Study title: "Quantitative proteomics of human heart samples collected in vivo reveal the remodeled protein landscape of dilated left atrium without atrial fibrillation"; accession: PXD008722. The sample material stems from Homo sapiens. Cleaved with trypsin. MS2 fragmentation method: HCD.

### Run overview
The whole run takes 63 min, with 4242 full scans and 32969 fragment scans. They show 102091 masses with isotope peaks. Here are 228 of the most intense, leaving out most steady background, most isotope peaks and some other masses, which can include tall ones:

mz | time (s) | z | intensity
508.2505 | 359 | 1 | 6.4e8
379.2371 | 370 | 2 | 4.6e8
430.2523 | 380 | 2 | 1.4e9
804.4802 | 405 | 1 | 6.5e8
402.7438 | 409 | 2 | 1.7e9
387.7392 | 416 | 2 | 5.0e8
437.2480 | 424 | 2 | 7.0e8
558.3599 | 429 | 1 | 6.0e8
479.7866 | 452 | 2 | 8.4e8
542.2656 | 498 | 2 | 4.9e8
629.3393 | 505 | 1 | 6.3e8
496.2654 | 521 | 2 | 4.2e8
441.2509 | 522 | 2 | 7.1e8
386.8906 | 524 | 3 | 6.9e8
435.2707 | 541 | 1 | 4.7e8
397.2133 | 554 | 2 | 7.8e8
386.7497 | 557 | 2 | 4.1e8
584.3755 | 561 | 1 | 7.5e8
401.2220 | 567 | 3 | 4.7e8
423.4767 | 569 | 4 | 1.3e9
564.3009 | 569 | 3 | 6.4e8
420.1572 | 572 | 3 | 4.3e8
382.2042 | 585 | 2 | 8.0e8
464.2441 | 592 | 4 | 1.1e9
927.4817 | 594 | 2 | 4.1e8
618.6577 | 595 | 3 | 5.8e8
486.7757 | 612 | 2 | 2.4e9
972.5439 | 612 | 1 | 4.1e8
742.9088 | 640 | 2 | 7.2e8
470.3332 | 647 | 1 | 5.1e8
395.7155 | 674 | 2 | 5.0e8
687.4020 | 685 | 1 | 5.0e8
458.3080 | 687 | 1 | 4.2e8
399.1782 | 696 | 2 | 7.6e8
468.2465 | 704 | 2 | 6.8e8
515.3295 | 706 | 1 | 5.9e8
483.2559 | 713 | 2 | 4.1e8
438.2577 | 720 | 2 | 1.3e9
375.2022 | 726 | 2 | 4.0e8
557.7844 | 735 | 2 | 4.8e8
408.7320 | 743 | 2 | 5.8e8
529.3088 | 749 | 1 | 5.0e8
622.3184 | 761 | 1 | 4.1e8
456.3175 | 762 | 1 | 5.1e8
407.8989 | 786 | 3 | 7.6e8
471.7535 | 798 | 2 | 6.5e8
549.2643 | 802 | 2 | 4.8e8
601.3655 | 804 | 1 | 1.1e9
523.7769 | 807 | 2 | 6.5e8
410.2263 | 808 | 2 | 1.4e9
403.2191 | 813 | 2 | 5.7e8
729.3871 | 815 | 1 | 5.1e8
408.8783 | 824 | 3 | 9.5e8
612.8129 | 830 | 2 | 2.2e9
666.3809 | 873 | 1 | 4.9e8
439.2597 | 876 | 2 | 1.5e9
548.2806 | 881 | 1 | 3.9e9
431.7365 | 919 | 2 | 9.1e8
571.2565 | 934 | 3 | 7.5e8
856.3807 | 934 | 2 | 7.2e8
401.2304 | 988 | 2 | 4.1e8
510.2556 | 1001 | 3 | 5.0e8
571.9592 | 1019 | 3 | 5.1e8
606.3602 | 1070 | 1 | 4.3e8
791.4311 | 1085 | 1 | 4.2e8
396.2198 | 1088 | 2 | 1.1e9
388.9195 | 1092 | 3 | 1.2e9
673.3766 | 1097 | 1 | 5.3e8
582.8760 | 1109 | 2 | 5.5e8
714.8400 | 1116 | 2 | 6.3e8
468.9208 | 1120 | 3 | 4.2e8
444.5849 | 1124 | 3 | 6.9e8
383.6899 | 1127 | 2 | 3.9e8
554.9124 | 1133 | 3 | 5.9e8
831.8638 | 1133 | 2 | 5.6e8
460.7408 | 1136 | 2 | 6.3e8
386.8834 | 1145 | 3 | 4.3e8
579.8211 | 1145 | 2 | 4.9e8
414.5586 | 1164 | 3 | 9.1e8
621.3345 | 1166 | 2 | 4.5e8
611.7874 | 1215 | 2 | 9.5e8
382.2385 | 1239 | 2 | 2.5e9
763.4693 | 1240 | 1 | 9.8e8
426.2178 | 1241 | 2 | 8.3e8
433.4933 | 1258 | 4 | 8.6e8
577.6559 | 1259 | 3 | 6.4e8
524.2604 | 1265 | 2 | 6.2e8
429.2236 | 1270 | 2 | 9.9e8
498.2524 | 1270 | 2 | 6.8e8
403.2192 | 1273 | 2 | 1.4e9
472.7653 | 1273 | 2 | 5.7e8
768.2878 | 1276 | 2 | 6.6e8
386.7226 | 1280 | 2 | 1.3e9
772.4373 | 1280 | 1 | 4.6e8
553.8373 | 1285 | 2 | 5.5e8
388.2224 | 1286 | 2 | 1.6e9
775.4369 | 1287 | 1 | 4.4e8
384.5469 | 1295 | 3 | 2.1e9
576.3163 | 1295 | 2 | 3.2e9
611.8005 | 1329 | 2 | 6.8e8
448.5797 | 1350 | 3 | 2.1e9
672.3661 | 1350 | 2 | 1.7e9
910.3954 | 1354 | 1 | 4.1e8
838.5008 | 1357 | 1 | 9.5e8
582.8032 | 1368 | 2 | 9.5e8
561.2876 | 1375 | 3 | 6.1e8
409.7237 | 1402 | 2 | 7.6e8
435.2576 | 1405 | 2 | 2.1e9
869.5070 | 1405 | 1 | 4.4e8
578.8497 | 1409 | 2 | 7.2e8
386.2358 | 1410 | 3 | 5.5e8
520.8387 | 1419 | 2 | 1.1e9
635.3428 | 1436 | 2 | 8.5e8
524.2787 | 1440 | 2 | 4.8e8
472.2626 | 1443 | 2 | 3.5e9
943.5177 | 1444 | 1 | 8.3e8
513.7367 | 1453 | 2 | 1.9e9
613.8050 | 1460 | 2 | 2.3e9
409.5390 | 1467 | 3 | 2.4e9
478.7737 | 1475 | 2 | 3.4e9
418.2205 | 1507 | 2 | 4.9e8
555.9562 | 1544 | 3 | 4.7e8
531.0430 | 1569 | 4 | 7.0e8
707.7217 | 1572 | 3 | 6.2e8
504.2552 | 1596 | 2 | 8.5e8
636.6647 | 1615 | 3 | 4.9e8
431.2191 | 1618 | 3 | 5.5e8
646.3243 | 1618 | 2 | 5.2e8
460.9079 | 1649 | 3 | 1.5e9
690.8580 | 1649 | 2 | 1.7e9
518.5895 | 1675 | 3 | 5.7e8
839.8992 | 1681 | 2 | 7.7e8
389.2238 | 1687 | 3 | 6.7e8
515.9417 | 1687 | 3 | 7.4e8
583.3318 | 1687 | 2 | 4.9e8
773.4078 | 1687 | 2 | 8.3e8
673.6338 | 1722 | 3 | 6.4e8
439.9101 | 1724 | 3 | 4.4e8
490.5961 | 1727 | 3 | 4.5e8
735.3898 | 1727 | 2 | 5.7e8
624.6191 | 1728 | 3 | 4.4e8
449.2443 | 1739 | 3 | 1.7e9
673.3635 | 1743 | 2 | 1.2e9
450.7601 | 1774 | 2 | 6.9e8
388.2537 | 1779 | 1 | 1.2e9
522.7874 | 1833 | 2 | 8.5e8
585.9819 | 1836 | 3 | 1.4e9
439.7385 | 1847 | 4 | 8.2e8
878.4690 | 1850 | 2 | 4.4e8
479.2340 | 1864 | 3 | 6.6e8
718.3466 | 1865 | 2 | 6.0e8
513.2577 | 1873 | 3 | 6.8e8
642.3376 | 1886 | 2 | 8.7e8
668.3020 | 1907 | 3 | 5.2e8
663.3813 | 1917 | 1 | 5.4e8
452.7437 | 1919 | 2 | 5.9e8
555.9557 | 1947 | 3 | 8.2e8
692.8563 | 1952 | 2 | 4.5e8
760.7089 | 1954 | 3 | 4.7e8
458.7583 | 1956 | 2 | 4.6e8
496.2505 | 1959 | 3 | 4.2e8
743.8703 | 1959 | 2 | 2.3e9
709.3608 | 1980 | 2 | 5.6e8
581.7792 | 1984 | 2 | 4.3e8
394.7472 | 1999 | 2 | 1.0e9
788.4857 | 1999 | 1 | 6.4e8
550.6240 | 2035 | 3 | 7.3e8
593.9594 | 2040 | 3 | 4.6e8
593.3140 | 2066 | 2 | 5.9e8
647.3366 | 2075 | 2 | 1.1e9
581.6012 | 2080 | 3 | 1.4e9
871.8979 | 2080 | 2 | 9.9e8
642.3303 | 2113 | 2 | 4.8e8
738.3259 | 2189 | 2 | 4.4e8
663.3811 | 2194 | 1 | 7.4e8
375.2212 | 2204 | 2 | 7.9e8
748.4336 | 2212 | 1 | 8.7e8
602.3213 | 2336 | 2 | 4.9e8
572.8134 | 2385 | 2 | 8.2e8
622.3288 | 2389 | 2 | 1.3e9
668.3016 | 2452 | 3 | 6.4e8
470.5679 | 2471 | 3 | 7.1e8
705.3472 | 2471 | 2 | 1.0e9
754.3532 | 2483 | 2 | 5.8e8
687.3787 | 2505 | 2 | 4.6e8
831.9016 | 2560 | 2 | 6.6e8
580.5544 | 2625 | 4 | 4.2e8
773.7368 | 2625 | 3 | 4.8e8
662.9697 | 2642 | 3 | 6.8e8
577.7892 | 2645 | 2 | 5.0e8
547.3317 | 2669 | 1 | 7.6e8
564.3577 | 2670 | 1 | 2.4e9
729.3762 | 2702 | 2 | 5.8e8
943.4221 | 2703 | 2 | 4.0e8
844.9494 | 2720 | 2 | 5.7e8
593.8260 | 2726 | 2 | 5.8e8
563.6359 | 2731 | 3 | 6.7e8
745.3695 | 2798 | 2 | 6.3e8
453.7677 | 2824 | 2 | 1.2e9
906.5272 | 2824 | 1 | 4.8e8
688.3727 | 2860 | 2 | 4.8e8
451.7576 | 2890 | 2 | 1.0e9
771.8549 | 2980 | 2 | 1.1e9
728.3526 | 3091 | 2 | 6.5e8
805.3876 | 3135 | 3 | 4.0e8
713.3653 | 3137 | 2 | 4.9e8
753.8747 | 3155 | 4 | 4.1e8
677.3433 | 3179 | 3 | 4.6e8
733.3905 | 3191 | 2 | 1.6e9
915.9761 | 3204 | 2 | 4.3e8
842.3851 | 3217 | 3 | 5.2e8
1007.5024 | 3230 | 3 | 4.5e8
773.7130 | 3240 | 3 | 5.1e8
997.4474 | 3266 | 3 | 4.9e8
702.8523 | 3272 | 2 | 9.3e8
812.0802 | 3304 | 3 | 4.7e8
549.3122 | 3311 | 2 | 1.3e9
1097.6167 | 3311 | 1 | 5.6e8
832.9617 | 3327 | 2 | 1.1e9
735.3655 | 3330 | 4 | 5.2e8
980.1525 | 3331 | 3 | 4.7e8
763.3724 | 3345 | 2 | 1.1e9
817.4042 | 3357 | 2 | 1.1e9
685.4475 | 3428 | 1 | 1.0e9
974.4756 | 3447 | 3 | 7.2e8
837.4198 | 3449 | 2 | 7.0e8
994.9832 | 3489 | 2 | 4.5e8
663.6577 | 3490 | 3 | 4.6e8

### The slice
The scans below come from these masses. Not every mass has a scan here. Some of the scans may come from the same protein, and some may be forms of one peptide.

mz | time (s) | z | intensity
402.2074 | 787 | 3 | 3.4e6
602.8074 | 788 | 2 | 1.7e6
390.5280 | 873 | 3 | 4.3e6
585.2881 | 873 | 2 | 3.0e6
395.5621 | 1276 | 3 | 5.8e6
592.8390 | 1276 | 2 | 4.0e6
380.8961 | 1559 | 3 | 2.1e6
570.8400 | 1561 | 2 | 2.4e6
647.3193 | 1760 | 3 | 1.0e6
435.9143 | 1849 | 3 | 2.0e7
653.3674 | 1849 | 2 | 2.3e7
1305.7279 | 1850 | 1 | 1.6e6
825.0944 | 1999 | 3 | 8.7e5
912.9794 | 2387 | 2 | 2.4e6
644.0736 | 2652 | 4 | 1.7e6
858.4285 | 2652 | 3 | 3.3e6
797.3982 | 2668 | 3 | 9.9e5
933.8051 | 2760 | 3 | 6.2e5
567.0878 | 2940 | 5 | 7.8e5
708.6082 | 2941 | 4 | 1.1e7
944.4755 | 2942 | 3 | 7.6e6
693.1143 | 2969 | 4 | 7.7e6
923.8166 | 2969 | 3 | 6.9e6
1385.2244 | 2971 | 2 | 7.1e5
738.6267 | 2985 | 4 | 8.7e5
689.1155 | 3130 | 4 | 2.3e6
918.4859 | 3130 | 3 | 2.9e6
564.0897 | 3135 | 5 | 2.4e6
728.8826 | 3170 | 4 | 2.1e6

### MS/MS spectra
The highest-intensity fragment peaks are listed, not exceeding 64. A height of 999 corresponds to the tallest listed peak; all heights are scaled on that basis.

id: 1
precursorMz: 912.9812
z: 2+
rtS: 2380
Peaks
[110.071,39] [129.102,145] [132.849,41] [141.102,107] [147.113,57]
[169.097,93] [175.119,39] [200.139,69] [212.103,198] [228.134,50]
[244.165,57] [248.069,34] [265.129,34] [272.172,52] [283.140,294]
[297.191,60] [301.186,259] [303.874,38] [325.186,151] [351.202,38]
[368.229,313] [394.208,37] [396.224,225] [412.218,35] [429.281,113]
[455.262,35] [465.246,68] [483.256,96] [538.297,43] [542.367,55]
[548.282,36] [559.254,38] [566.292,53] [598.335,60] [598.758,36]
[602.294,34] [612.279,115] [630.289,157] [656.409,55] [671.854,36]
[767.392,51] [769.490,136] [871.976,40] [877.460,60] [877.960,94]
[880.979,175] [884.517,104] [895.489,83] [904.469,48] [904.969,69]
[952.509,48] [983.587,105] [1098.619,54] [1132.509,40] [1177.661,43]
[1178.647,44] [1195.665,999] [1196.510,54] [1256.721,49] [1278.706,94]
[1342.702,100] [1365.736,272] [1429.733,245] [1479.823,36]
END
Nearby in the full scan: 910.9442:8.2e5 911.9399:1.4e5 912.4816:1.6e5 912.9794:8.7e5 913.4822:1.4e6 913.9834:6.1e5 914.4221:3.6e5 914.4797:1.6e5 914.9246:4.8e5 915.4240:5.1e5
Peak identities: 129.102 = y1-H2O, 141.102 = a2, 147.113 = y1, 169.097 = b2, 200.139 = internal NI-CO, 212.103 = internal PN, 228.134 = internal NI, 244.165 = y2, 265.129 = b3-H2O, 283.140 = b3, 301.186 = y3, 325.186 = internal PNI, 368.229 = a4, 396.224 = b4, 412.218 = internal PNIS, 429.281 = y4, 455.262 = a5, 465.246 = b5-H2O, 483.256 = b5, 542.367 = y5, 559.254 = internal PNISM(+15.99), 566.292 = b6-CH4SO, 598.335 = y11++, 602.294 = a6, 612.279 = b6-H2O, 630.289 = b6, 656.409 = y6, 671.854 = y12++, 769.490 = y7, 877.460 = y16++, 877.960 = y16++ isotope, 880.979 = p-CH4SO++, 884.517 = y8, 904.469 = p-NH3++, 904.969 = p-NH3++ isotope, 983.587 = y9, 1098.619 = y10, 1177.661 = y11-H2O, 1178.647 = y11-NH3, 1195.665 = y11, 1278.706 = y12-CH4SO, 1342.702 = y12, 1365.736 = y13-CH4SO, 1429.733 = y13
Leading candidate: APNISM(+15.99)PDVDLNLKGPK
Est. probability: 0.99

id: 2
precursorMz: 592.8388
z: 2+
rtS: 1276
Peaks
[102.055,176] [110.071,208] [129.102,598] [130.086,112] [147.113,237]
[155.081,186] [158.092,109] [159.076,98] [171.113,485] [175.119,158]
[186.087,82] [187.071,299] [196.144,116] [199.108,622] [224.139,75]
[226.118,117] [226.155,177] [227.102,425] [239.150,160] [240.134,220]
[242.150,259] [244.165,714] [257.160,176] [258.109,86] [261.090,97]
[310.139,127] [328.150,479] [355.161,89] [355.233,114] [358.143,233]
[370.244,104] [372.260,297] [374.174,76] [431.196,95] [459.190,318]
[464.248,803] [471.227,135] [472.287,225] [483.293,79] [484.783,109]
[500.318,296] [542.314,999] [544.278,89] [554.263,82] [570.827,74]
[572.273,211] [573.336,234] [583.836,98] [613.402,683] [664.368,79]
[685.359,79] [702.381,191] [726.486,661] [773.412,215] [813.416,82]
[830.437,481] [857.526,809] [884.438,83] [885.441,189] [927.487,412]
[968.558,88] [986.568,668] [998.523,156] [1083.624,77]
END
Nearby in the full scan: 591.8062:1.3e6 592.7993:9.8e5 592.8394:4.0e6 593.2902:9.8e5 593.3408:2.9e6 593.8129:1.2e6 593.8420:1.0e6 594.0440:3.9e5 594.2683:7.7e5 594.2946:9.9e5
Peak identities: 102.055 = immonium E, 129.102 = y1-H2O, 130.086 = y1-NH3, 147.113 = y1, 171.113 = a2, 199.108 = b2, 226.155 = y2-H2O, 227.102 = internal PE, 242.150 = internal IQ, 244.165 = y2, 257.160 = internal QK, 261.090 = internal EM, 310.139 = b3-H2O, 328.150 = b3, 355.233 = y3-NH3, 358.143 = internal PEM, 370.244 = internal IQK, 372.260 = y3, 374.174 = internal EMI, 431.196 = a4, 459.190 = b4, 471.227 = internal PEMI, 483.293 = y4-NH3, 484.783 = y8-H2O++, 500.318 = y4, 542.314 = y9++, 544.278 = a5, 554.263 = b5-H2O, 572.273 = b5, 583.836 = p-H2O++, 613.402 = y5, 685.359 = b6, 726.486 = y6, 813.416 = b7, 857.526 = y7, 968.558 = y8-H2O, 986.568 = y8, 1083.624 = y9
Leading candidate: TPEMIIQKPK
Est. probability: 0.99

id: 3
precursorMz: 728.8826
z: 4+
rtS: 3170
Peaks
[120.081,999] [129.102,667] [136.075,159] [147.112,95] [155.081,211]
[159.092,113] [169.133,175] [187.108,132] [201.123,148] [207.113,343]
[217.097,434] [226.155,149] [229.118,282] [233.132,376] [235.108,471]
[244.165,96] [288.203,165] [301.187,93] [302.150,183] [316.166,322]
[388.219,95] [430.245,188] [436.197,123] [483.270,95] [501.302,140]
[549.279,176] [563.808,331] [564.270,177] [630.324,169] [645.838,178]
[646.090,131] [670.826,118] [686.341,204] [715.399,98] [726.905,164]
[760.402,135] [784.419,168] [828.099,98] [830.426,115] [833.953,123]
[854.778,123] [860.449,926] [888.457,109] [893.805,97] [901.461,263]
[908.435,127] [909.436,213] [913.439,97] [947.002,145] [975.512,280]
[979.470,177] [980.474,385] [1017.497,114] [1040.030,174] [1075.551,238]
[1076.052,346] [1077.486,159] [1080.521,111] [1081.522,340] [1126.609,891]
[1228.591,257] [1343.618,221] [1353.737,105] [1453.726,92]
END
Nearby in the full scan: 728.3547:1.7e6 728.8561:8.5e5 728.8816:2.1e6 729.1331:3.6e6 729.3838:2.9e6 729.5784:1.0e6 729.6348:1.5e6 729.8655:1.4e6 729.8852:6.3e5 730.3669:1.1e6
Peak identities: 120.081 = immonium F, 129.102 = y1-H2O, 147.112 = y1, 155.081 = internal PG, 187.108 = internal SV, 201.123 = internal IS, 207.113 = a2, 217.097 = b2-H2O, 226.155 = y2-H2O, 229.118 = internal EV, 235.108 = b2, 244.165 = y2, 301.187 = y3, 302.150 = internal PGF, 316.166 = b3-H2O, 388.219 = y4, 430.245 = internal PGFK, 501.302 = y5, 563.808 = y11++, 630.324 = internal PGFKAE, 715.399 = y7, 726.905 = y14++, 784.419 = y15++, 828.099 = y24+++, 830.426 = y8, 833.953 = y16++, 860.449 = y25+++, 901.461 = y9, 947.002 = y18++, 975.512 = y19++, 1040.030 = y20++, 1075.551 = y21++, 1076.052 = y21++ isotope, 1126.609 = y11, 1228.591 = b12-H2O, 1353.737 = y13
Leading candidate: FSVPGFKAEGPEVDVNLPKADVDISGPK
Est. probability: 0.99

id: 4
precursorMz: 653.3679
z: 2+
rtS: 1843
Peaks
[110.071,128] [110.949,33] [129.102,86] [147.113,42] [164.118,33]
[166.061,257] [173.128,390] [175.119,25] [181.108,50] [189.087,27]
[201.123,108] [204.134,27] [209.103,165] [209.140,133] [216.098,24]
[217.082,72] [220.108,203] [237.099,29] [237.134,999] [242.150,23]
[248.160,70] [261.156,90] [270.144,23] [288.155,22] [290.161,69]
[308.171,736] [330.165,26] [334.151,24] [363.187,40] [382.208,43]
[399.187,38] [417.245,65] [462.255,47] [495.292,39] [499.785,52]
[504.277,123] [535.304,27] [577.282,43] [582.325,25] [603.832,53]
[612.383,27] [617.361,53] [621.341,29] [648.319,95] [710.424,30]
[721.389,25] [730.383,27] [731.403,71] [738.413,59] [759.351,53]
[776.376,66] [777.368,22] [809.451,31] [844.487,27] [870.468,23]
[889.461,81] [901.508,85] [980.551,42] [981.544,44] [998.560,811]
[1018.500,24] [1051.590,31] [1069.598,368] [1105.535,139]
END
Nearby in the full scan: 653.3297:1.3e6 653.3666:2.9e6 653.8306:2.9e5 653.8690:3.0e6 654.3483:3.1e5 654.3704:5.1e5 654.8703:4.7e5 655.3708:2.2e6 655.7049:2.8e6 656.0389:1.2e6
Peak identities: 110.071 = immonium H, 129.102 = y1-H2O, 147.113 = y1, 173.128 = internal LS-CO, 181.108 = internal HA-CO, 201.123 = internal LS, 204.134 = y2, 209.103 = internal HA, 209.140 = a2, 237.134 = b2, 261.156 = y3, 290.161 = b3-H2O, 308.171 = b3, 382.208 = internal PGLN, 417.245 = y5, 495.292 = internal PGLNL, 499.785 = y11++, 504.277 = y6, 535.304 = y12++, 582.325 = internal PGLNLS, 603.832 = y13++, 617.361 = y7, 731.403 = y8, 844.487 = y9, 901.508 = y10, 980.551 = y11-H2O, 998.560 = y11, 1051.590 = y12-H2O, 1069.598 = y12
Leading candidate: VHAPGLNLSGVGGK
Est. probability: 0.99

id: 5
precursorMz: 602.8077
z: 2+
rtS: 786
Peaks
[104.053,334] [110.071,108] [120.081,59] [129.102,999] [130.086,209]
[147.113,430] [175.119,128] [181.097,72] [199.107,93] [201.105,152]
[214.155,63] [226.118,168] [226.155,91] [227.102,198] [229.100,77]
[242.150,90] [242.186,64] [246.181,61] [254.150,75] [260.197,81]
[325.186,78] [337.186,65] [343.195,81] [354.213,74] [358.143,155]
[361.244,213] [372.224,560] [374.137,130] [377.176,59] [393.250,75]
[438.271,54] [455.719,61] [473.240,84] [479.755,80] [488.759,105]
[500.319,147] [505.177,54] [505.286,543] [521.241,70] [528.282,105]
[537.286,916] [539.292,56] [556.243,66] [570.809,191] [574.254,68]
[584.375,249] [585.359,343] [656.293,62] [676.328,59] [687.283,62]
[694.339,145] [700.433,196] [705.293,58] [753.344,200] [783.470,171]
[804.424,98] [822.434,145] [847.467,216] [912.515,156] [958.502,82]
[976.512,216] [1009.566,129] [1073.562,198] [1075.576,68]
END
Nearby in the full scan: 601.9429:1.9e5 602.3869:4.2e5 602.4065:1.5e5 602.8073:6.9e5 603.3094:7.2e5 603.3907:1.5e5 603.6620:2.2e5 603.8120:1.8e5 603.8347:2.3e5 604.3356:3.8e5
Peak identities: 104.053 = immonium M, 129.102 = y1-H2O, 130.086 = y1-NH3, 147.113 = y1, 199.107 = internal PE-CO, 201.105 = a2, 226.118 = internal PQ, 226.155 = internal KP, 227.102 = internal PE, 229.100 = b2, 242.186 = internal IK, 354.213 = y3-H2O, 358.143 = b3, 372.224 = y3, 374.137 = internal PEM(+15.99), 479.755 = y8-H2O++, 488.759 = y8++, 500.319 = y4, 505.177 = b4, 505.286 = y9-CH4SO++, 521.241 = b9-NH3++, 528.282 = y9-H2O++, 537.286 = y9++, 570.809 = p-CH4SO++, 574.254 = internal PEM(+15.99)SI, 687.283 = b6-H2O, 700.433 = y6, 705.293 = b6, 783.470 = y7-CH4SO, 847.467 = y7, 912.515 = y8-CH4SO, 958.502 = y8-H2O, 976.512 = y8, 1009.566 = y9-CH4SO, 1073.562 = y9
Leading candidate: MPEM(+15.99)SIKPQK
Est. probability: 0.99

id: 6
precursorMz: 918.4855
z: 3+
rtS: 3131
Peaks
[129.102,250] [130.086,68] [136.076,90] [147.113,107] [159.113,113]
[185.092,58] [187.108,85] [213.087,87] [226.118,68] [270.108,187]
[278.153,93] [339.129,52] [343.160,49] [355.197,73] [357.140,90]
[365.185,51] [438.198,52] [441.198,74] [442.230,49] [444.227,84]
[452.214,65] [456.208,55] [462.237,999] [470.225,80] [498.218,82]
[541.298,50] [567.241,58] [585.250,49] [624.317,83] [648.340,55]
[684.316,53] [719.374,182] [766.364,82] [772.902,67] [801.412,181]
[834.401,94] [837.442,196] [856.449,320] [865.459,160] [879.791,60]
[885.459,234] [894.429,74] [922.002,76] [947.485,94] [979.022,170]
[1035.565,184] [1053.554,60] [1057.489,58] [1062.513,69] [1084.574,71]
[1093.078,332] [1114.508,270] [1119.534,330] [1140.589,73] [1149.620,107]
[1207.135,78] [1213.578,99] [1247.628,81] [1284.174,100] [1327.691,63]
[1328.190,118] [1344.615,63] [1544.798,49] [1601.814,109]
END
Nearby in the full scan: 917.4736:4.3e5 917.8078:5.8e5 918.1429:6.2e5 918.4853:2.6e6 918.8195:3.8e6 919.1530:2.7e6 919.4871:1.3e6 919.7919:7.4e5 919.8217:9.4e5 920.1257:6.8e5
Peak identities: 129.102 = y1-H2O, 130.086 = y1-NH3, 147.113 = y1, 159.113 = a2, 185.092 = internal PS, 187.108 = b2, 213.087 = internal PD, 226.118 = b3-H2O, 270.108 = internal GPD, 278.153 = y2, 343.160 = internal DLN, 355.197 = internal GPSL, 357.140 = internal SGPD, 365.185 = y3, 438.198 = b5-H2O, 441.198 = internal PDLD, 444.227 = y4-H2O, 456.208 = b5, 462.237 = y4, 624.317 = y12++, 648.340 = y6, 684.316 = b7, 719.374 = y7, 772.902 = y15++, 801.412 = y16++, 834.401 = y8, 837.442 = y24+++, 856.449 = y17-H2O++, 865.459 = y17++, 885.459 = y26+++, 922.002 = y18++, 947.485 = y9, 979.022 = y19++, 1035.565 = y20++, 1053.554 = b21++, 1062.513 = y10, 1084.574 = y21-NH3++, 1093.078 = y21++, 1119.534 = y11, 1149.620 = y22++, 1207.135 = y23++, 1247.628 = y12, 1284.174 = y25++, 1327.691 = y26++, 1328.190 = y26++ isotope, 1544.798 = y15, 1601.814 = y16
Leading candidate: VSGPDLDLNLKGPSLKGDLDASVPSMK
Est. probability: 0.99

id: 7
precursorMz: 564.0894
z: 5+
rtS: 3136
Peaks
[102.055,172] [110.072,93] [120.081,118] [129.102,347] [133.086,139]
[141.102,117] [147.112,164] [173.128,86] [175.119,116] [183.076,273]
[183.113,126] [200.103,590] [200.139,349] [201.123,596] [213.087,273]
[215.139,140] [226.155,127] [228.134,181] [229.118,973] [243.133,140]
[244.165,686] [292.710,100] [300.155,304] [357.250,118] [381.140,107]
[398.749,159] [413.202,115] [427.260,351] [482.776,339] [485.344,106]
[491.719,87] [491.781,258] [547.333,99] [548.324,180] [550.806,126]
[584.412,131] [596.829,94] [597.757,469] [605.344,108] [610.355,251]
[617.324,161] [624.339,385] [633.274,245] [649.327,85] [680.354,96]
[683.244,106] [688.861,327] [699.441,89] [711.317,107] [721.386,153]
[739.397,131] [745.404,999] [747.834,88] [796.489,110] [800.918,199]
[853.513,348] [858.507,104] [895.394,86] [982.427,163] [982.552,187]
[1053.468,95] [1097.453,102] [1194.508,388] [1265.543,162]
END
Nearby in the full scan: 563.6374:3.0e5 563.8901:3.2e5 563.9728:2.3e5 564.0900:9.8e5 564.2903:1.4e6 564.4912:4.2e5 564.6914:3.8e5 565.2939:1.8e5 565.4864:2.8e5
Peak identities: 102.055 = immonium E, 110.072 = immonium H, 129.102 = y1-H2O, 147.112 = y1, 201.123 = a2, 226.155 = y2-H2O, 229.118 = b2, 244.165 = y2, 292.710 = y5++, 300.155 = b3, 357.250 = y3, 398.749 = y7++, 413.202 = internal PSLD, 427.260 = y8++, 482.776 = y9-H2O++, 485.344 = y4, 491.781 = y9++, 548.324 = y10++, 584.412 = y5, 596.829 = y11-NH3++, 605.344 = y11++, 649.327 = internal PSLDVH, 699.441 = y6, 796.489 = y7, 853.513 = y8, 982.552 = y9
Leading candidate: VEAPSLDVHMDSPDINIEGPDVKIPK isolated at M+1
Est. probability: 0.99

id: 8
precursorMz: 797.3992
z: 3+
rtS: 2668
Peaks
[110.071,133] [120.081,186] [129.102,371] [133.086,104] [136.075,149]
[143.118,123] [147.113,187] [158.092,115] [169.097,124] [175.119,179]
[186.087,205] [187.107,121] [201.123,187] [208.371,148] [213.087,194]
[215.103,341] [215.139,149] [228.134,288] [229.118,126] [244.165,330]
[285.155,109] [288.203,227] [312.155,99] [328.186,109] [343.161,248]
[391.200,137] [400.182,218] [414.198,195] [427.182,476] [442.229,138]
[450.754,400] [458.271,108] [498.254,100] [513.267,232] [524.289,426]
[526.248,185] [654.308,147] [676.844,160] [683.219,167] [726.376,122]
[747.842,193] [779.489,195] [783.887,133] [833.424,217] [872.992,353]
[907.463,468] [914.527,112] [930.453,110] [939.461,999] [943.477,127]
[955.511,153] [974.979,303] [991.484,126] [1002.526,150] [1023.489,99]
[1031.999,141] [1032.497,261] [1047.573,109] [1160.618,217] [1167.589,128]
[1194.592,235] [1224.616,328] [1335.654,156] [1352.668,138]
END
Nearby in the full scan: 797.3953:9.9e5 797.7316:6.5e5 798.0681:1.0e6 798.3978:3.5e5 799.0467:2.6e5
Peak identities: 110.071 = immonium H, 129.102 = y1-H2O, 147.113 = y1, 187.107 = a2, 215.103 = b2, 244.165 = y2, 285.155 = internal VQG, 312.155 = internal PDV, 328.186 = b3, 343.161 = internal DIN, 391.200 = y3, 400.182 = internal DVQG, 414.198 = internal DINA, 427.182 = internal PDVD, 442.229 = b4, 513.267 = b5, 526.248 = internal PDVDV, 654.308 = internal PDVDVQ, 676.844 = y11++, 726.376 = y12++, 783.887 = y13++, 833.424 = y14++, 907.463 = y16-CH4SO++, 930.453 = y16-H2O++, 939.461 = y16++, 955.511 = y7, 974.979 = y17++, 991.484 = b18-H2O++, 1023.489 = y18-NH3++, 1031.999 = y18++, 1032.497 = y18++ isotope, 1160.618 = y10-CH4SO, 1167.589 = y9, 1224.616 = y10, 1335.654 = y11-NH3, 1352.668 = y11
Leading candidate: VDINAPDVDVQGPDWHLKM(+15.99)PK
Est. probability: 0.99

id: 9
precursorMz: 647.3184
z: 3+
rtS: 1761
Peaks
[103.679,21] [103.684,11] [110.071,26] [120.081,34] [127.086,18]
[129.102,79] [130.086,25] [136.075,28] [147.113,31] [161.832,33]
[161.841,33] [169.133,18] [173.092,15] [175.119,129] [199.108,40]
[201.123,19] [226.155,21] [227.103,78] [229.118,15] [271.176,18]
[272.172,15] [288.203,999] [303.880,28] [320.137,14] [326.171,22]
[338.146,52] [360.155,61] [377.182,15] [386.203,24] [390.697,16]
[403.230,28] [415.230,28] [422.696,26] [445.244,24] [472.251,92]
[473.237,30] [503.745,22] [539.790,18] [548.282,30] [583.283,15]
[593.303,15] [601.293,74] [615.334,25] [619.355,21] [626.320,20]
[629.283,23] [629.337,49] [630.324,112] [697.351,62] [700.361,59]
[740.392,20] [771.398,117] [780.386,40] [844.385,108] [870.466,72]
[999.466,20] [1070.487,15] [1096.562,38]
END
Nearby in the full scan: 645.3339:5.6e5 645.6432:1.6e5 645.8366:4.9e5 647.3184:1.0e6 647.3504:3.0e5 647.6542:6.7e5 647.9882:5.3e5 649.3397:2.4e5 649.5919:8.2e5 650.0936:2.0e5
Peak identities: 127.086 = a2, 129.102 = y1-H2O, 130.086 = y1-NH3, 147.113 = y1, 326.171 = internal PEV, 386.203 = y8++, 415.230 = y4, 422.696 = b8++, 472.251 = y5, 583.283 = y6-H2O, 601.293 = y6, 697.351 = b7, 700.361 = y7, 771.398 = y8, 780.386 = b8-CH4SO, 844.385 = b8, 870.466 = y9, 1070.487 = b10, 1096.562 = y11
Leading candidate: GPKLDADM(+15.99)PEVAVEGPNGK
Est. probability: 0.99

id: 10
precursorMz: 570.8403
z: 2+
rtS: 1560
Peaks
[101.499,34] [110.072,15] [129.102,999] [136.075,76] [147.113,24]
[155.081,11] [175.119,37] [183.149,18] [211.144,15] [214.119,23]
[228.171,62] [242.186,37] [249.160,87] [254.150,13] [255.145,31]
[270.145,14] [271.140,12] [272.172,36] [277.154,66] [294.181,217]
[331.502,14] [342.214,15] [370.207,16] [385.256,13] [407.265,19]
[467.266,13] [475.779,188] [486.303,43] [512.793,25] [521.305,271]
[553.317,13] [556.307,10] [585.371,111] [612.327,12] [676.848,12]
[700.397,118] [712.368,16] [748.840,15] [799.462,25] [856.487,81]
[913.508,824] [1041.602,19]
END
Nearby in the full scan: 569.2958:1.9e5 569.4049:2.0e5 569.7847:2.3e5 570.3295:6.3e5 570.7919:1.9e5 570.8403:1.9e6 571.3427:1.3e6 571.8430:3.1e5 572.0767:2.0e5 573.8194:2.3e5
Peak identities: 175.119 = y1, 211.144 = b2-NH3, 214.119 = internal GGV, 228.171 = b2, 255.145 = y2-NH3, 270.145 = b6-NH3++, 272.172 = y2, 342.214 = b4, 385.256 = y3, 486.303 = y4, 512.793 = y10-NH3++, 521.305 = y10++, 556.307 = b6, 585.371 = y5, 700.397 = y6, 799.462 = y7, 856.487 = y8, 913.508 = y9, 1041.602 = y10
Leading candidate: VKGGVDVTLPR
Est. probability: 0.99

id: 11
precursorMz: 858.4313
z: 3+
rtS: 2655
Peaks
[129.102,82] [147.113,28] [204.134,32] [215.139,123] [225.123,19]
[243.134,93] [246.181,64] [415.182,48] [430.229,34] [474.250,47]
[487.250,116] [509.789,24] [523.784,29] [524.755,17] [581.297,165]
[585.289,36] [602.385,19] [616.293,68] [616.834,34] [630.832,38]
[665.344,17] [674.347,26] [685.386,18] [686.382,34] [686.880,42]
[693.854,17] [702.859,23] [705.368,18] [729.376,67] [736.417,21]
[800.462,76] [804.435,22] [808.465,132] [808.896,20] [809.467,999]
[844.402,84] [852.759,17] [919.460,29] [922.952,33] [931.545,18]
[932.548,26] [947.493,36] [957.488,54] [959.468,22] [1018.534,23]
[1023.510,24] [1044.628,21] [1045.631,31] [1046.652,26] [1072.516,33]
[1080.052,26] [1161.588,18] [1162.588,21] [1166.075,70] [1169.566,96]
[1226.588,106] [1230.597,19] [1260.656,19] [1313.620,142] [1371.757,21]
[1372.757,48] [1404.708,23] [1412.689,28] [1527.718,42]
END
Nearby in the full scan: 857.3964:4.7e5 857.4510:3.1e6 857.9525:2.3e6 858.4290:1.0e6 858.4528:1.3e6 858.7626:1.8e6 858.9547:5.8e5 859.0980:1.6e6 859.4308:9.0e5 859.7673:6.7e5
Peak identities: 129.102 = y1-H2O, 147.113 = y1, 204.134 = y2, 215.139 = a2, 225.123 = b2-H2O, 243.134 = b2, 415.182 = b4, 430.229 = y4, 474.250 = b9++, 487.250 = y5, 523.784 = b10++, 581.297 = b11++, 585.289 = y11++, 616.293 = y6, 630.832 = b12++, 665.344 = b13-H2O++, 674.347 = b13++, 693.854 = b14-H2O++, 702.859 = b14++, 729.376 = y7, 808.896 = b16++, 844.402 = y8, 852.759 = p-NH3+++, 922.952 = b18++, 947.493 = b9, 957.488 = y9, 959.468 = y19++, 1023.510 = y20++, 1072.516 = y10, 1080.052 = y21++, 1161.588 = b11, 1162.588 = b11 isotope, 1166.075 = y23++, 1169.566 = y11, 1226.588 = y12, 1230.597 = y24++, 1260.656 = b12, 1313.620 = y13, 1404.708 = b14, 1412.689 = y14, 1527.718 = y15
Leading candidate: LEGDLKGPHVDVSGPDIDIEGPEGK
Est. probability: 0.99

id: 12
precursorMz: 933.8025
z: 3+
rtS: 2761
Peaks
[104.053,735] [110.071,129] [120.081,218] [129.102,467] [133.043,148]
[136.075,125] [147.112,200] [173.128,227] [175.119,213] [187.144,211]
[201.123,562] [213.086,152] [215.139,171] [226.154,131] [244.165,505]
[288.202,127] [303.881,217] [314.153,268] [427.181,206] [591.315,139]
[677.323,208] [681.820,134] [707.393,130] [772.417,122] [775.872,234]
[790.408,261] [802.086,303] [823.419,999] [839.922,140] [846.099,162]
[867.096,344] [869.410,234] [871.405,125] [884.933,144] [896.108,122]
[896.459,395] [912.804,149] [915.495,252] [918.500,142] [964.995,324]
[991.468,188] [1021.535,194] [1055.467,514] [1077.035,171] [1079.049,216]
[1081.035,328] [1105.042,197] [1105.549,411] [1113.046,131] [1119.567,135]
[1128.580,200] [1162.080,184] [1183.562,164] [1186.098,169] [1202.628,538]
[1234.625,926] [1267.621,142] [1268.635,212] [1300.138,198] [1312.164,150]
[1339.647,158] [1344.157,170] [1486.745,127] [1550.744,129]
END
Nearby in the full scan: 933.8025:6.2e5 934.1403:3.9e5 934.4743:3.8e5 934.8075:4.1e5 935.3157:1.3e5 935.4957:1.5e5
Peak identities: 104.053 = immonium M, 110.071 = immonium H, 129.102 = y1-H2O, 136.075 = immonium Y, 147.112 = y1, 173.128 = a2, 201.123 = b2, 213.086 = internal PD, 226.154 = y2-H2O, 244.165 = y2, 314.153 = b3-H2O, 427.181 = internal PDVD, 591.315 = y5, 677.323 = internal PDVDLH, 775.872 = y14++, 823.419 = y22+++, 839.922 = y15++, 867.096 = y23+++, 869.410 = y7, 896.108 = y24+++, 896.459 = y16++, 964.995 = y17++, 991.468 = y9-CH4SO, 1021.535 = y18++, 1055.467 = y9, 1079.049 = y19++, 1105.042 = b20++, 1105.549 = b20++ isotope, 1119.567 = y20-H2O++, 1128.580 = y20++, 1183.562 = y10, 1186.098 = y21++, 1202.628 = y22-CH4SO++, 1234.625 = y22++, 1300.138 = y23++, 1486.745 = y14-CH4SO, 1550.744 = y14
Leading candidate: ISMPDVDLHLKGPNVKGEYDVTM(+15.99)PK
Est. probability: 0.99

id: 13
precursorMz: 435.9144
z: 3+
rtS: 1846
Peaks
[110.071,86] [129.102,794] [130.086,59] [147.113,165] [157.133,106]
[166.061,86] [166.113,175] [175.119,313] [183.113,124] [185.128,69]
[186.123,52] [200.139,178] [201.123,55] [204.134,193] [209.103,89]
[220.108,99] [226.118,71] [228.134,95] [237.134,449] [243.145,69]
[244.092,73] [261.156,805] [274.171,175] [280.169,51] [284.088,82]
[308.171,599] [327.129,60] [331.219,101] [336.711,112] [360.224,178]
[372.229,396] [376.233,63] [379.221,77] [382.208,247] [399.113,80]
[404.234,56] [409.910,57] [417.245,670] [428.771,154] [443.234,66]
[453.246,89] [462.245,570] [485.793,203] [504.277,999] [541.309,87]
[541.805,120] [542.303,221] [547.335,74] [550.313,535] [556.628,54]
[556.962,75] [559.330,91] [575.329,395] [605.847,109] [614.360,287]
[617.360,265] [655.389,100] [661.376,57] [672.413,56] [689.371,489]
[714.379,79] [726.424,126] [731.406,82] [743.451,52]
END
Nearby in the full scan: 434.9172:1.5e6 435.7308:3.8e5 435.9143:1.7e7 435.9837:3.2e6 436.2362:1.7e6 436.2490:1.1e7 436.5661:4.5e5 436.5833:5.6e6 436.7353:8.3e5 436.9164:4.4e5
The same neutral mass as scan 4, in a different charge state and at about the same time. Shared peaks include scan 4's b3, y1, y2, y3, y5, y6, y7 and y8.
Peak identities: 110.071 = immonium H, 129.102 = y1-H2O, 130.086 = y1-NH3, 147.113 = y1, 183.113 = internal LS-H2O, 186.123 = y2-H2O, 200.139 = internal LN-CO, 201.123 = internal LS, 204.134 = y2, 209.103 = internal HA, 226.118 = internal APG, 228.134 = internal LN, 237.134 = b2, 243.145 = y3-H2O, 261.156 = y3, 308.171 = b3, 360.224 = y4, 382.208 = internal PGLN, 417.245 = y5, 462.245 = b5, 504.277 = y6, 547.335 = a6, 575.329 = b6, 617.360 = y7, 661.376 = a7, 689.371 = b7, 714.379 = y8-NH3, 731.406 = y8
Leading candidate: VHAPGLNLSGVGGK
Est. probability: 0.99

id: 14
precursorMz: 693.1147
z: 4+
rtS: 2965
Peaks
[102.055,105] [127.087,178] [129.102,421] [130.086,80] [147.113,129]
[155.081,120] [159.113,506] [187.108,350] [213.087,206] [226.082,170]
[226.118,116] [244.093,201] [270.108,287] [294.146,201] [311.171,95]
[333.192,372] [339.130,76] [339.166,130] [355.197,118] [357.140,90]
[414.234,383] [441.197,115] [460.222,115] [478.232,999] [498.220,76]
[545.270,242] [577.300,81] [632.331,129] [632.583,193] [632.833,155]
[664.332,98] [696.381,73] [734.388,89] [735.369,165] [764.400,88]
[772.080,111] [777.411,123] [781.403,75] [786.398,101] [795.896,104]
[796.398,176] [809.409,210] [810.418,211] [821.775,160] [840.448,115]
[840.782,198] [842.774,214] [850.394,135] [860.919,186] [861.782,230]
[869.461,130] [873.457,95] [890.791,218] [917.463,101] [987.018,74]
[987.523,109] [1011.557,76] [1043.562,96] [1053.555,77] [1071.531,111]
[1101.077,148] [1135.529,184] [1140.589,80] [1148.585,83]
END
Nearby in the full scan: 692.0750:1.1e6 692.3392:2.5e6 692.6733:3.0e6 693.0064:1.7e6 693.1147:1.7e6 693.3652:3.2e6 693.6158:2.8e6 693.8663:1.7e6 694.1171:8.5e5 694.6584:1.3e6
Relative to scan 6, this peptide measures about 16.00 Da heavier. The peaks in common include scan 6's b2, b21++ and y1. Moved by the same mass: that scan's y2 to 294.146, y4 to 478.232, y6 to 664.332, y7 to 735.369, y8 to 850.394.
Peak identities: 127.087 = internal GP-CO, 129.102 = y1-H2O, 130.086 = y1-NH3, 147.113 = y1, 155.081 = internal GP, 159.113 = a2, 187.108 = b2, 213.087 = internal PD, 226.118 = b3-H2O, 270.108 = internal GPD, 294.146 = y2, 355.197 = internal GPSL, 357.140 = internal SGPD, 414.234 = y4-CH4SO, 441.197 = internal PDLD, 460.222 = y4-H2O, 478.232 = y4, 577.300 = y5, 632.331 = y24++++, 632.583 = y24++++ isotope, 632.833 = y24++++ 2nd isotope, 664.332 = y6, 734.388 = y21+++, 735.369 = y7, 772.080 = y22+++, 777.411 = y16-CH4SO++, 786.398 = y8-CH4SO, 809.409 = y16++, 810.418 = y23+++, 842.774 = y24+++, 850.394 = y8, 861.782 = y25+++, 873.457 = y17++, 890.791 = y26+++, 987.018 = y19++, 987.523 = y19++ isotope, 1011.557 = y20-CH4SO++, 1043.562 = y20++, 1053.555 = b21++, 1071.531 = y11-CH4SO, 1101.077 = y21++, 1135.529 = y11
Leading candidate: VSGPDLDLNLKGPSLKGDLDASVPSM(+15.99)K
Est. probability: 0.99

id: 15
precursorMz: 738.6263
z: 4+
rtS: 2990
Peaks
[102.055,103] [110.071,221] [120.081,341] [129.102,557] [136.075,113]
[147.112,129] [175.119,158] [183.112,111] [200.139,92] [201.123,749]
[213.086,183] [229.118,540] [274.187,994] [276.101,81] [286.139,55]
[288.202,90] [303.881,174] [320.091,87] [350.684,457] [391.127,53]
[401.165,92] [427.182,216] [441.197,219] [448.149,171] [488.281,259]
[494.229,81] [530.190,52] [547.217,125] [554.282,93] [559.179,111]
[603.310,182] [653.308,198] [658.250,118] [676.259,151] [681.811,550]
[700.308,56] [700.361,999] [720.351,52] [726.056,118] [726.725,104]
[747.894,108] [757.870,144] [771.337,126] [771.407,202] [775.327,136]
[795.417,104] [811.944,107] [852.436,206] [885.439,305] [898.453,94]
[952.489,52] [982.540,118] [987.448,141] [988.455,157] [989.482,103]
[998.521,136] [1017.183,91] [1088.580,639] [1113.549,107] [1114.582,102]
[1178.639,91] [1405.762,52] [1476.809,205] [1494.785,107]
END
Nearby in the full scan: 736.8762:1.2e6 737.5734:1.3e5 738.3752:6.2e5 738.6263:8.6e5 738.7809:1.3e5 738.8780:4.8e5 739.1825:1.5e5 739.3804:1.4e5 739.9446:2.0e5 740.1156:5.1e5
Peak identities: 102.055 = immonium E, 175.119 = y1, 201.123 = a2, 213.086 = internal PD, 229.118 = b2, 274.187 = y2, 276.101 = internal M(+15.99)Q, 286.139 = b3, 320.091 = internal GDM(+15.99), 350.684 = y6++, 391.127 = internal DM(+15.99)Q, 401.165 = b4, 427.182 = internal PDVD, 441.197 = internal PDLD, 448.149 = internal GDM(+15.99)Q, 488.281 = y4, 530.190 = b5-H2O, 554.282 = internal PDLDI, 603.310 = y5, 658.250 = b6-H2O, 676.259 = b6, 700.361 = y6, 726.056 = y20+++, 747.894 = y14++, 775.327 = b7, 811.944 = y15++, 885.439 = y8, 982.540 = y18++, 998.521 = y9, 1088.580 = y20++, 1113.549 = y10, 1494.785 = y14
Leading candidate: VEGDM(+15.99)QVPDLDIKGPKVDINAPDVDVR isolated at M+1
Est. probability: 0.99

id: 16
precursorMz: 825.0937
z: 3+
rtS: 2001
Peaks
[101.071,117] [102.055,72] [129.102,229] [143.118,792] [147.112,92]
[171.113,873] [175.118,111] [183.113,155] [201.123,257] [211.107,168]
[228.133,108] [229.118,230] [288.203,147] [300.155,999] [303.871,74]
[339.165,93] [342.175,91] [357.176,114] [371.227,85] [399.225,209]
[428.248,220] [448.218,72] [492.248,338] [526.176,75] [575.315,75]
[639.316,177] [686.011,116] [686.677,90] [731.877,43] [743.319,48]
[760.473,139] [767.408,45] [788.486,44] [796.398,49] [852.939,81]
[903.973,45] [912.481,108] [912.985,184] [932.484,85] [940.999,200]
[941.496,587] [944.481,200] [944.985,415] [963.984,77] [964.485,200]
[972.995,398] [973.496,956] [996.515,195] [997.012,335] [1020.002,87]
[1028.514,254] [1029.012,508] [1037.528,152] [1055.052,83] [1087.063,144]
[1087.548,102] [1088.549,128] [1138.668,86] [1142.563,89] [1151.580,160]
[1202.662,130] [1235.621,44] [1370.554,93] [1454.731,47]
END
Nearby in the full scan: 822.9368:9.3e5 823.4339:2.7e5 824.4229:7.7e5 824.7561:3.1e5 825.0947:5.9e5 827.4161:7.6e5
Peak identities: 101.071 = immonium Q, 102.055 = immonium E, 129.102 = y1-H2O, 143.118 = a2, 147.112 = y1, 171.113 = b2, 300.155 = b3, 339.165 = internal EVQ-H2O, 357.176 = internal EVQ, 371.227 = a4, 399.225 = b4, 428.248 = y4-CH4SO, 492.248 = y4, 575.315 = y5-CH4SO, 639.316 = y5, 767.408 = y6, 796.398 = b16++, 852.939 = b17++, 912.481 = y17-CH4SO++, 912.985 = y17-CH4SO++ isotope, 940.999 = y18-CH4SO++, 941.496 = y18-CH4SO++ isotope, 944.481 = y17++, 944.985 = y17++ isotope, 963.984 = y18-H2O++, 964.485 = y18-NH3++, 972.995 = y18++, 973.496 = y18++ isotope, 1028.514 = y19-NH3++, 1029.012 = y19-NH3++ isotope, 1138.668 = y10-CH4SO, 1142.563 = y21-NH3++, 1202.662 = y10
Leading candidate: AVEVQGPSLESGDHGKIKFPTM(+15.99)K isolated at M+2
Est. probability: 0.95

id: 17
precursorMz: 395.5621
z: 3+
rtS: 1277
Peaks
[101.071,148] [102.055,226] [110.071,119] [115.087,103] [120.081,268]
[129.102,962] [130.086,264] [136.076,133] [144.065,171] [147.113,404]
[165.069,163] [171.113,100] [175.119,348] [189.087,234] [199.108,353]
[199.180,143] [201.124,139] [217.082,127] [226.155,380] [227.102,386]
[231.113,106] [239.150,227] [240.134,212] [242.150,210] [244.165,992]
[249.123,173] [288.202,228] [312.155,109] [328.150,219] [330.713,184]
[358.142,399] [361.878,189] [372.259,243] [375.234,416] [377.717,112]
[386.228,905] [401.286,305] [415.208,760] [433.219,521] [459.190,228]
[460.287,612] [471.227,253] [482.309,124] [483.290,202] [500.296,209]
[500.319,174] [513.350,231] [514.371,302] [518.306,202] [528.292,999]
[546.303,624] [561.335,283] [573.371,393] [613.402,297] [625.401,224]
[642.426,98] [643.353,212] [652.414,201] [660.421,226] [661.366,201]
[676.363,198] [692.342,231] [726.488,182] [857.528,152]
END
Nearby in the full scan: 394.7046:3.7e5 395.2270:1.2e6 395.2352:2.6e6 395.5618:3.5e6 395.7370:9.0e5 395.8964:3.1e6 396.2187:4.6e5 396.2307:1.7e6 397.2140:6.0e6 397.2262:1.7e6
Same neutral mass as scan 2, at another charge and at about the same time. Recurring here: that scan's b4, y1, y2, y3, y4, y5, y6 and y7.
Peak identities: 101.071 = immonium Q, 102.055 = immonium E, 129.102 = y1-H2O, 130.086 = y1-NH3, 147.113 = y1, 171.113 = a2, 199.108 = b2, 226.155 = y2-H2O, 242.150 = y4-NH3++, 244.165 = y2, 328.150 = b3, 358.142 = internal PEM, 361.878 = y9+++, 372.259 = y3, 459.190 = b4, 471.227 = internal PEMI, 482.309 = y4-H2O, 483.290 = y4-NH3, 500.319 = y4, 613.402 = y5, 726.488 = y6, 857.528 = y7
Leading candidate: TPEMIIQKPK
Est. probability: 0.99

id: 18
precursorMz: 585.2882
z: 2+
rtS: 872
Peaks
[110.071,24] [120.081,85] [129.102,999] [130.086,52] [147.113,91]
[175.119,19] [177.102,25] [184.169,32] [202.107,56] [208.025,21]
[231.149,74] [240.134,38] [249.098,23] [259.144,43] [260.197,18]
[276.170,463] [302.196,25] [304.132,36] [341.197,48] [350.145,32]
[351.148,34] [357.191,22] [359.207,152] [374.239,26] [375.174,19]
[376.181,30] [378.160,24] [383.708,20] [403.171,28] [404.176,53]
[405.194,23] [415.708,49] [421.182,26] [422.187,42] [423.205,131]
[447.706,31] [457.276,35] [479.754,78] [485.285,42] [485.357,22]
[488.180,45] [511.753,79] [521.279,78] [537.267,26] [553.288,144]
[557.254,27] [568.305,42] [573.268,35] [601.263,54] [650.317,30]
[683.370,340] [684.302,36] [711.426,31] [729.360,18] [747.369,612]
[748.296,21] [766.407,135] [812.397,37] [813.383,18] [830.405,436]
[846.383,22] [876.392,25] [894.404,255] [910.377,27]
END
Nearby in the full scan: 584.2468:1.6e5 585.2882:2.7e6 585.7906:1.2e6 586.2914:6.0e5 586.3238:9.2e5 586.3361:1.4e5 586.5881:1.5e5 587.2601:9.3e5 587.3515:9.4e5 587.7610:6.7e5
Peak identities: 120.081 = immonium F, 129.102 = y1-H2O, 130.086 = y1-NH3, 147.113 = y1, 259.144 = b2-NH3, 260.197 = y2, 276.170 = b2, 359.207 = b3-CH4SO, 374.239 = y3, 405.194 = b3-H2O, 415.708 = y7-CH4SO++, 423.205 = b3, 447.706 = y7++, 457.276 = y4-CH4SO, 479.754 = y8-CH4SO++, 488.180 = internal PEM(+15.99)N, 511.753 = y8++, 521.279 = y4, 553.288 = p-CH4SO++, 601.263 = internal PEM(+15.99)NI, 650.317 = y5, 683.370 = y6-CH4SO, 729.360 = y6-H2O, 747.369 = y6, 830.405 = y7-CH4SO, 846.383 = b7-CH4SO, 876.392 = y7-H2O, 894.404 = y7, 910.377 = b7
Leading candidate: FKM(+15.99)PEM(+15.99)NIK
Est. probability: 0.99

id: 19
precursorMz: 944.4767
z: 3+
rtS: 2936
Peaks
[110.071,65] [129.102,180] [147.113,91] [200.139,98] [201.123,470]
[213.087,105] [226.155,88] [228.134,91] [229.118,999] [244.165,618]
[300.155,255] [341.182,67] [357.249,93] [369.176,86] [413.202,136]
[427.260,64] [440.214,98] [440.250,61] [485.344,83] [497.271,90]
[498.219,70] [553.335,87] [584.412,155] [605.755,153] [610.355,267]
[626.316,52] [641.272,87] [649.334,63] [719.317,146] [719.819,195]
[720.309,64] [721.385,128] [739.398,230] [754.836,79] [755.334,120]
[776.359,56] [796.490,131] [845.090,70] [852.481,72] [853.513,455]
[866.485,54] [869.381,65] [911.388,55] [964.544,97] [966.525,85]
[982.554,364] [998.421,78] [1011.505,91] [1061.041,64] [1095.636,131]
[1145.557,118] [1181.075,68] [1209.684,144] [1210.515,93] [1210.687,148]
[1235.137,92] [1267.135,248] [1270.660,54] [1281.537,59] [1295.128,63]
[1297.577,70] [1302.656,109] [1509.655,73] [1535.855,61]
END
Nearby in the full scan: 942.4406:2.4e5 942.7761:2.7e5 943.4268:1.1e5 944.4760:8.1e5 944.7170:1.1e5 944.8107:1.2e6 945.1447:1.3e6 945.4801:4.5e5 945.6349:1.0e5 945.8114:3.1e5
Peak identities: 110.071 = immonium H, 129.102 = y1-H2O, 147.113 = y1, 200.139 = internal IN-CO, 201.123 = a2, 213.087 = internal PD, 226.155 = y2-H2O, 228.134 = internal IN, 229.118 = b2, 244.165 = y2, 300.155 = b3, 357.249 = y3, 369.176 = internal GPDV, 413.202 = internal PSLD, 427.260 = y8++, 440.214 = internal PDIN, 440.250 = internal PDVK, 485.344 = y4, 553.335 = internal PDVKI, 584.412 = y5, 649.334 = internal PSLDVH, 755.334 = b14++, 796.490 = y7, 853.513 = y8, 964.544 = y9-H2O, 982.554 = y9, 1095.636 = y10, 1209.684 = y11, 1210.687 = y11 isotope, 1297.577 = b12, 1509.655 = b14
Leading candidate: VEAPSLDVHM(+15.99)DSPDINIEGPDVKIPK
Est. probability: 0.99

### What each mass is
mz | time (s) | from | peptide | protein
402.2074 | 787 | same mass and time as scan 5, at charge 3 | MPEM(+15.99)SIKPQK | AHNAK
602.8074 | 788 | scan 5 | MPEM(+15.99)SIKPQK | AHNAK
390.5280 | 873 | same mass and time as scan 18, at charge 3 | FKM(+15.99)PEM(+15.99)NIK | AHNAK
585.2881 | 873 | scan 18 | FKM(+15.99)PEM(+15.99)NIK | AHNAK
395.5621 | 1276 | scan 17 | TPEMIIQKPK | AHNAK
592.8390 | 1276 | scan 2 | TPEMIIQKPK | AHNAK
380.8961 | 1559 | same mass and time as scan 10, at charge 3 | VKGGVDVTLPR | AHNAK
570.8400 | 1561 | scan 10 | VKGGVDVTLPR | AHNAK
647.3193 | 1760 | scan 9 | GPKLDADM(+15.99)PEVAVEGPNGK | AHNAK
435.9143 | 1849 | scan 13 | VHAPGLNLSGVGGK | AHNAK
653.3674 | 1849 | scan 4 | VHAPGLNLSGVGGK | AHNAK
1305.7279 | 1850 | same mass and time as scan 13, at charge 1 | VHAPGLNLSGVGGK | AHNAK
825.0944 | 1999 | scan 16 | AVEVQGPSLESGDHGKIKFPTM(+15.99)K isolated at M+2 | AHNAK
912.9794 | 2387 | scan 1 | APNISM(+15.99)PDVDLNLKGPK | AHNAK
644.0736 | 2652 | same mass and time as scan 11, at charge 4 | LEGDLKGPHVDVSGPDIDIEGPEGK | AHNAK
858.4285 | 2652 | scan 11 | LEGDLKGPHVDVSGPDIDIEGPEGK | AHNAK
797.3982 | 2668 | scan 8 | VDINAPDVDVQGPDWHLKM(+15.99)PK | AHNAK
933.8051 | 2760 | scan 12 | ISMPDVDLHLKGPNVKGEYDVTM(+15.99)PK | AHNAK
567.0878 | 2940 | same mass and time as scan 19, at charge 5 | VEAPSLDVHM(+15.99)DSPDINIEGPDVKIPK | AHNAK
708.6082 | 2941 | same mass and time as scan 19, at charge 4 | VEAPSLDVHM(+15.99)DSPDINIEGPDVKIPK | AHNAK
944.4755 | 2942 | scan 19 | VEAPSLDVHM(+15.99)DSPDINIEGPDVKIPK | AHNAK
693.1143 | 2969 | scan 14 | VSGPDLDLNLKGPSLKGDLDASVPSM(+15.99)K | AHNAK
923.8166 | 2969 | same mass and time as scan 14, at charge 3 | VSGPDLDLNLKGPSLKGDLDASVPSM(+15.99)K | AHNAK
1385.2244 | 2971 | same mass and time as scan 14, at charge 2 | VSGPDLDLNLKGPSLKGDLDASVPSM(+15.99)K | AHNAK
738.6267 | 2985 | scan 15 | VEGDM(+15.99)QVPDLDIKGPKVDINAPDVDVR isolated at M+1 | AHNAK
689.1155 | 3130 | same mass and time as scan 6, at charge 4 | VSGPDLDLNLKGPSLKGDLDASVPSMK | AHNAK
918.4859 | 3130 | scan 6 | VSGPDLDLNLKGPSLKGDLDASVPSMK | AHNAK
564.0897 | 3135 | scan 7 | VEAPSLDVHMDSPDINIEGPDVKIPK isolated at M+1 | AHNAK
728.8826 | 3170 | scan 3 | FSVPGFKAEGPEVDVNLPKADVDISGPK | AHNAK

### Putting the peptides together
- Scans 1, 2, 3, 4, 5, 6, 7, 8, 9, 10, 11, 12, 13, 14, 15, 16, 17, 18 and 19: 15 peptides of Neuroblast differentiation-associated protein AHNAK (AHNAK, Q09666). These scans cover residues 288-310, 490-499, 583-593, 757-784, 806-814, 818-842, 1441-1450, 2350-2368, 2411-2435, 2450-2466, 3132-3152, 3898-3924, 4949-4974 and 5297-5337 of its 5890 residues.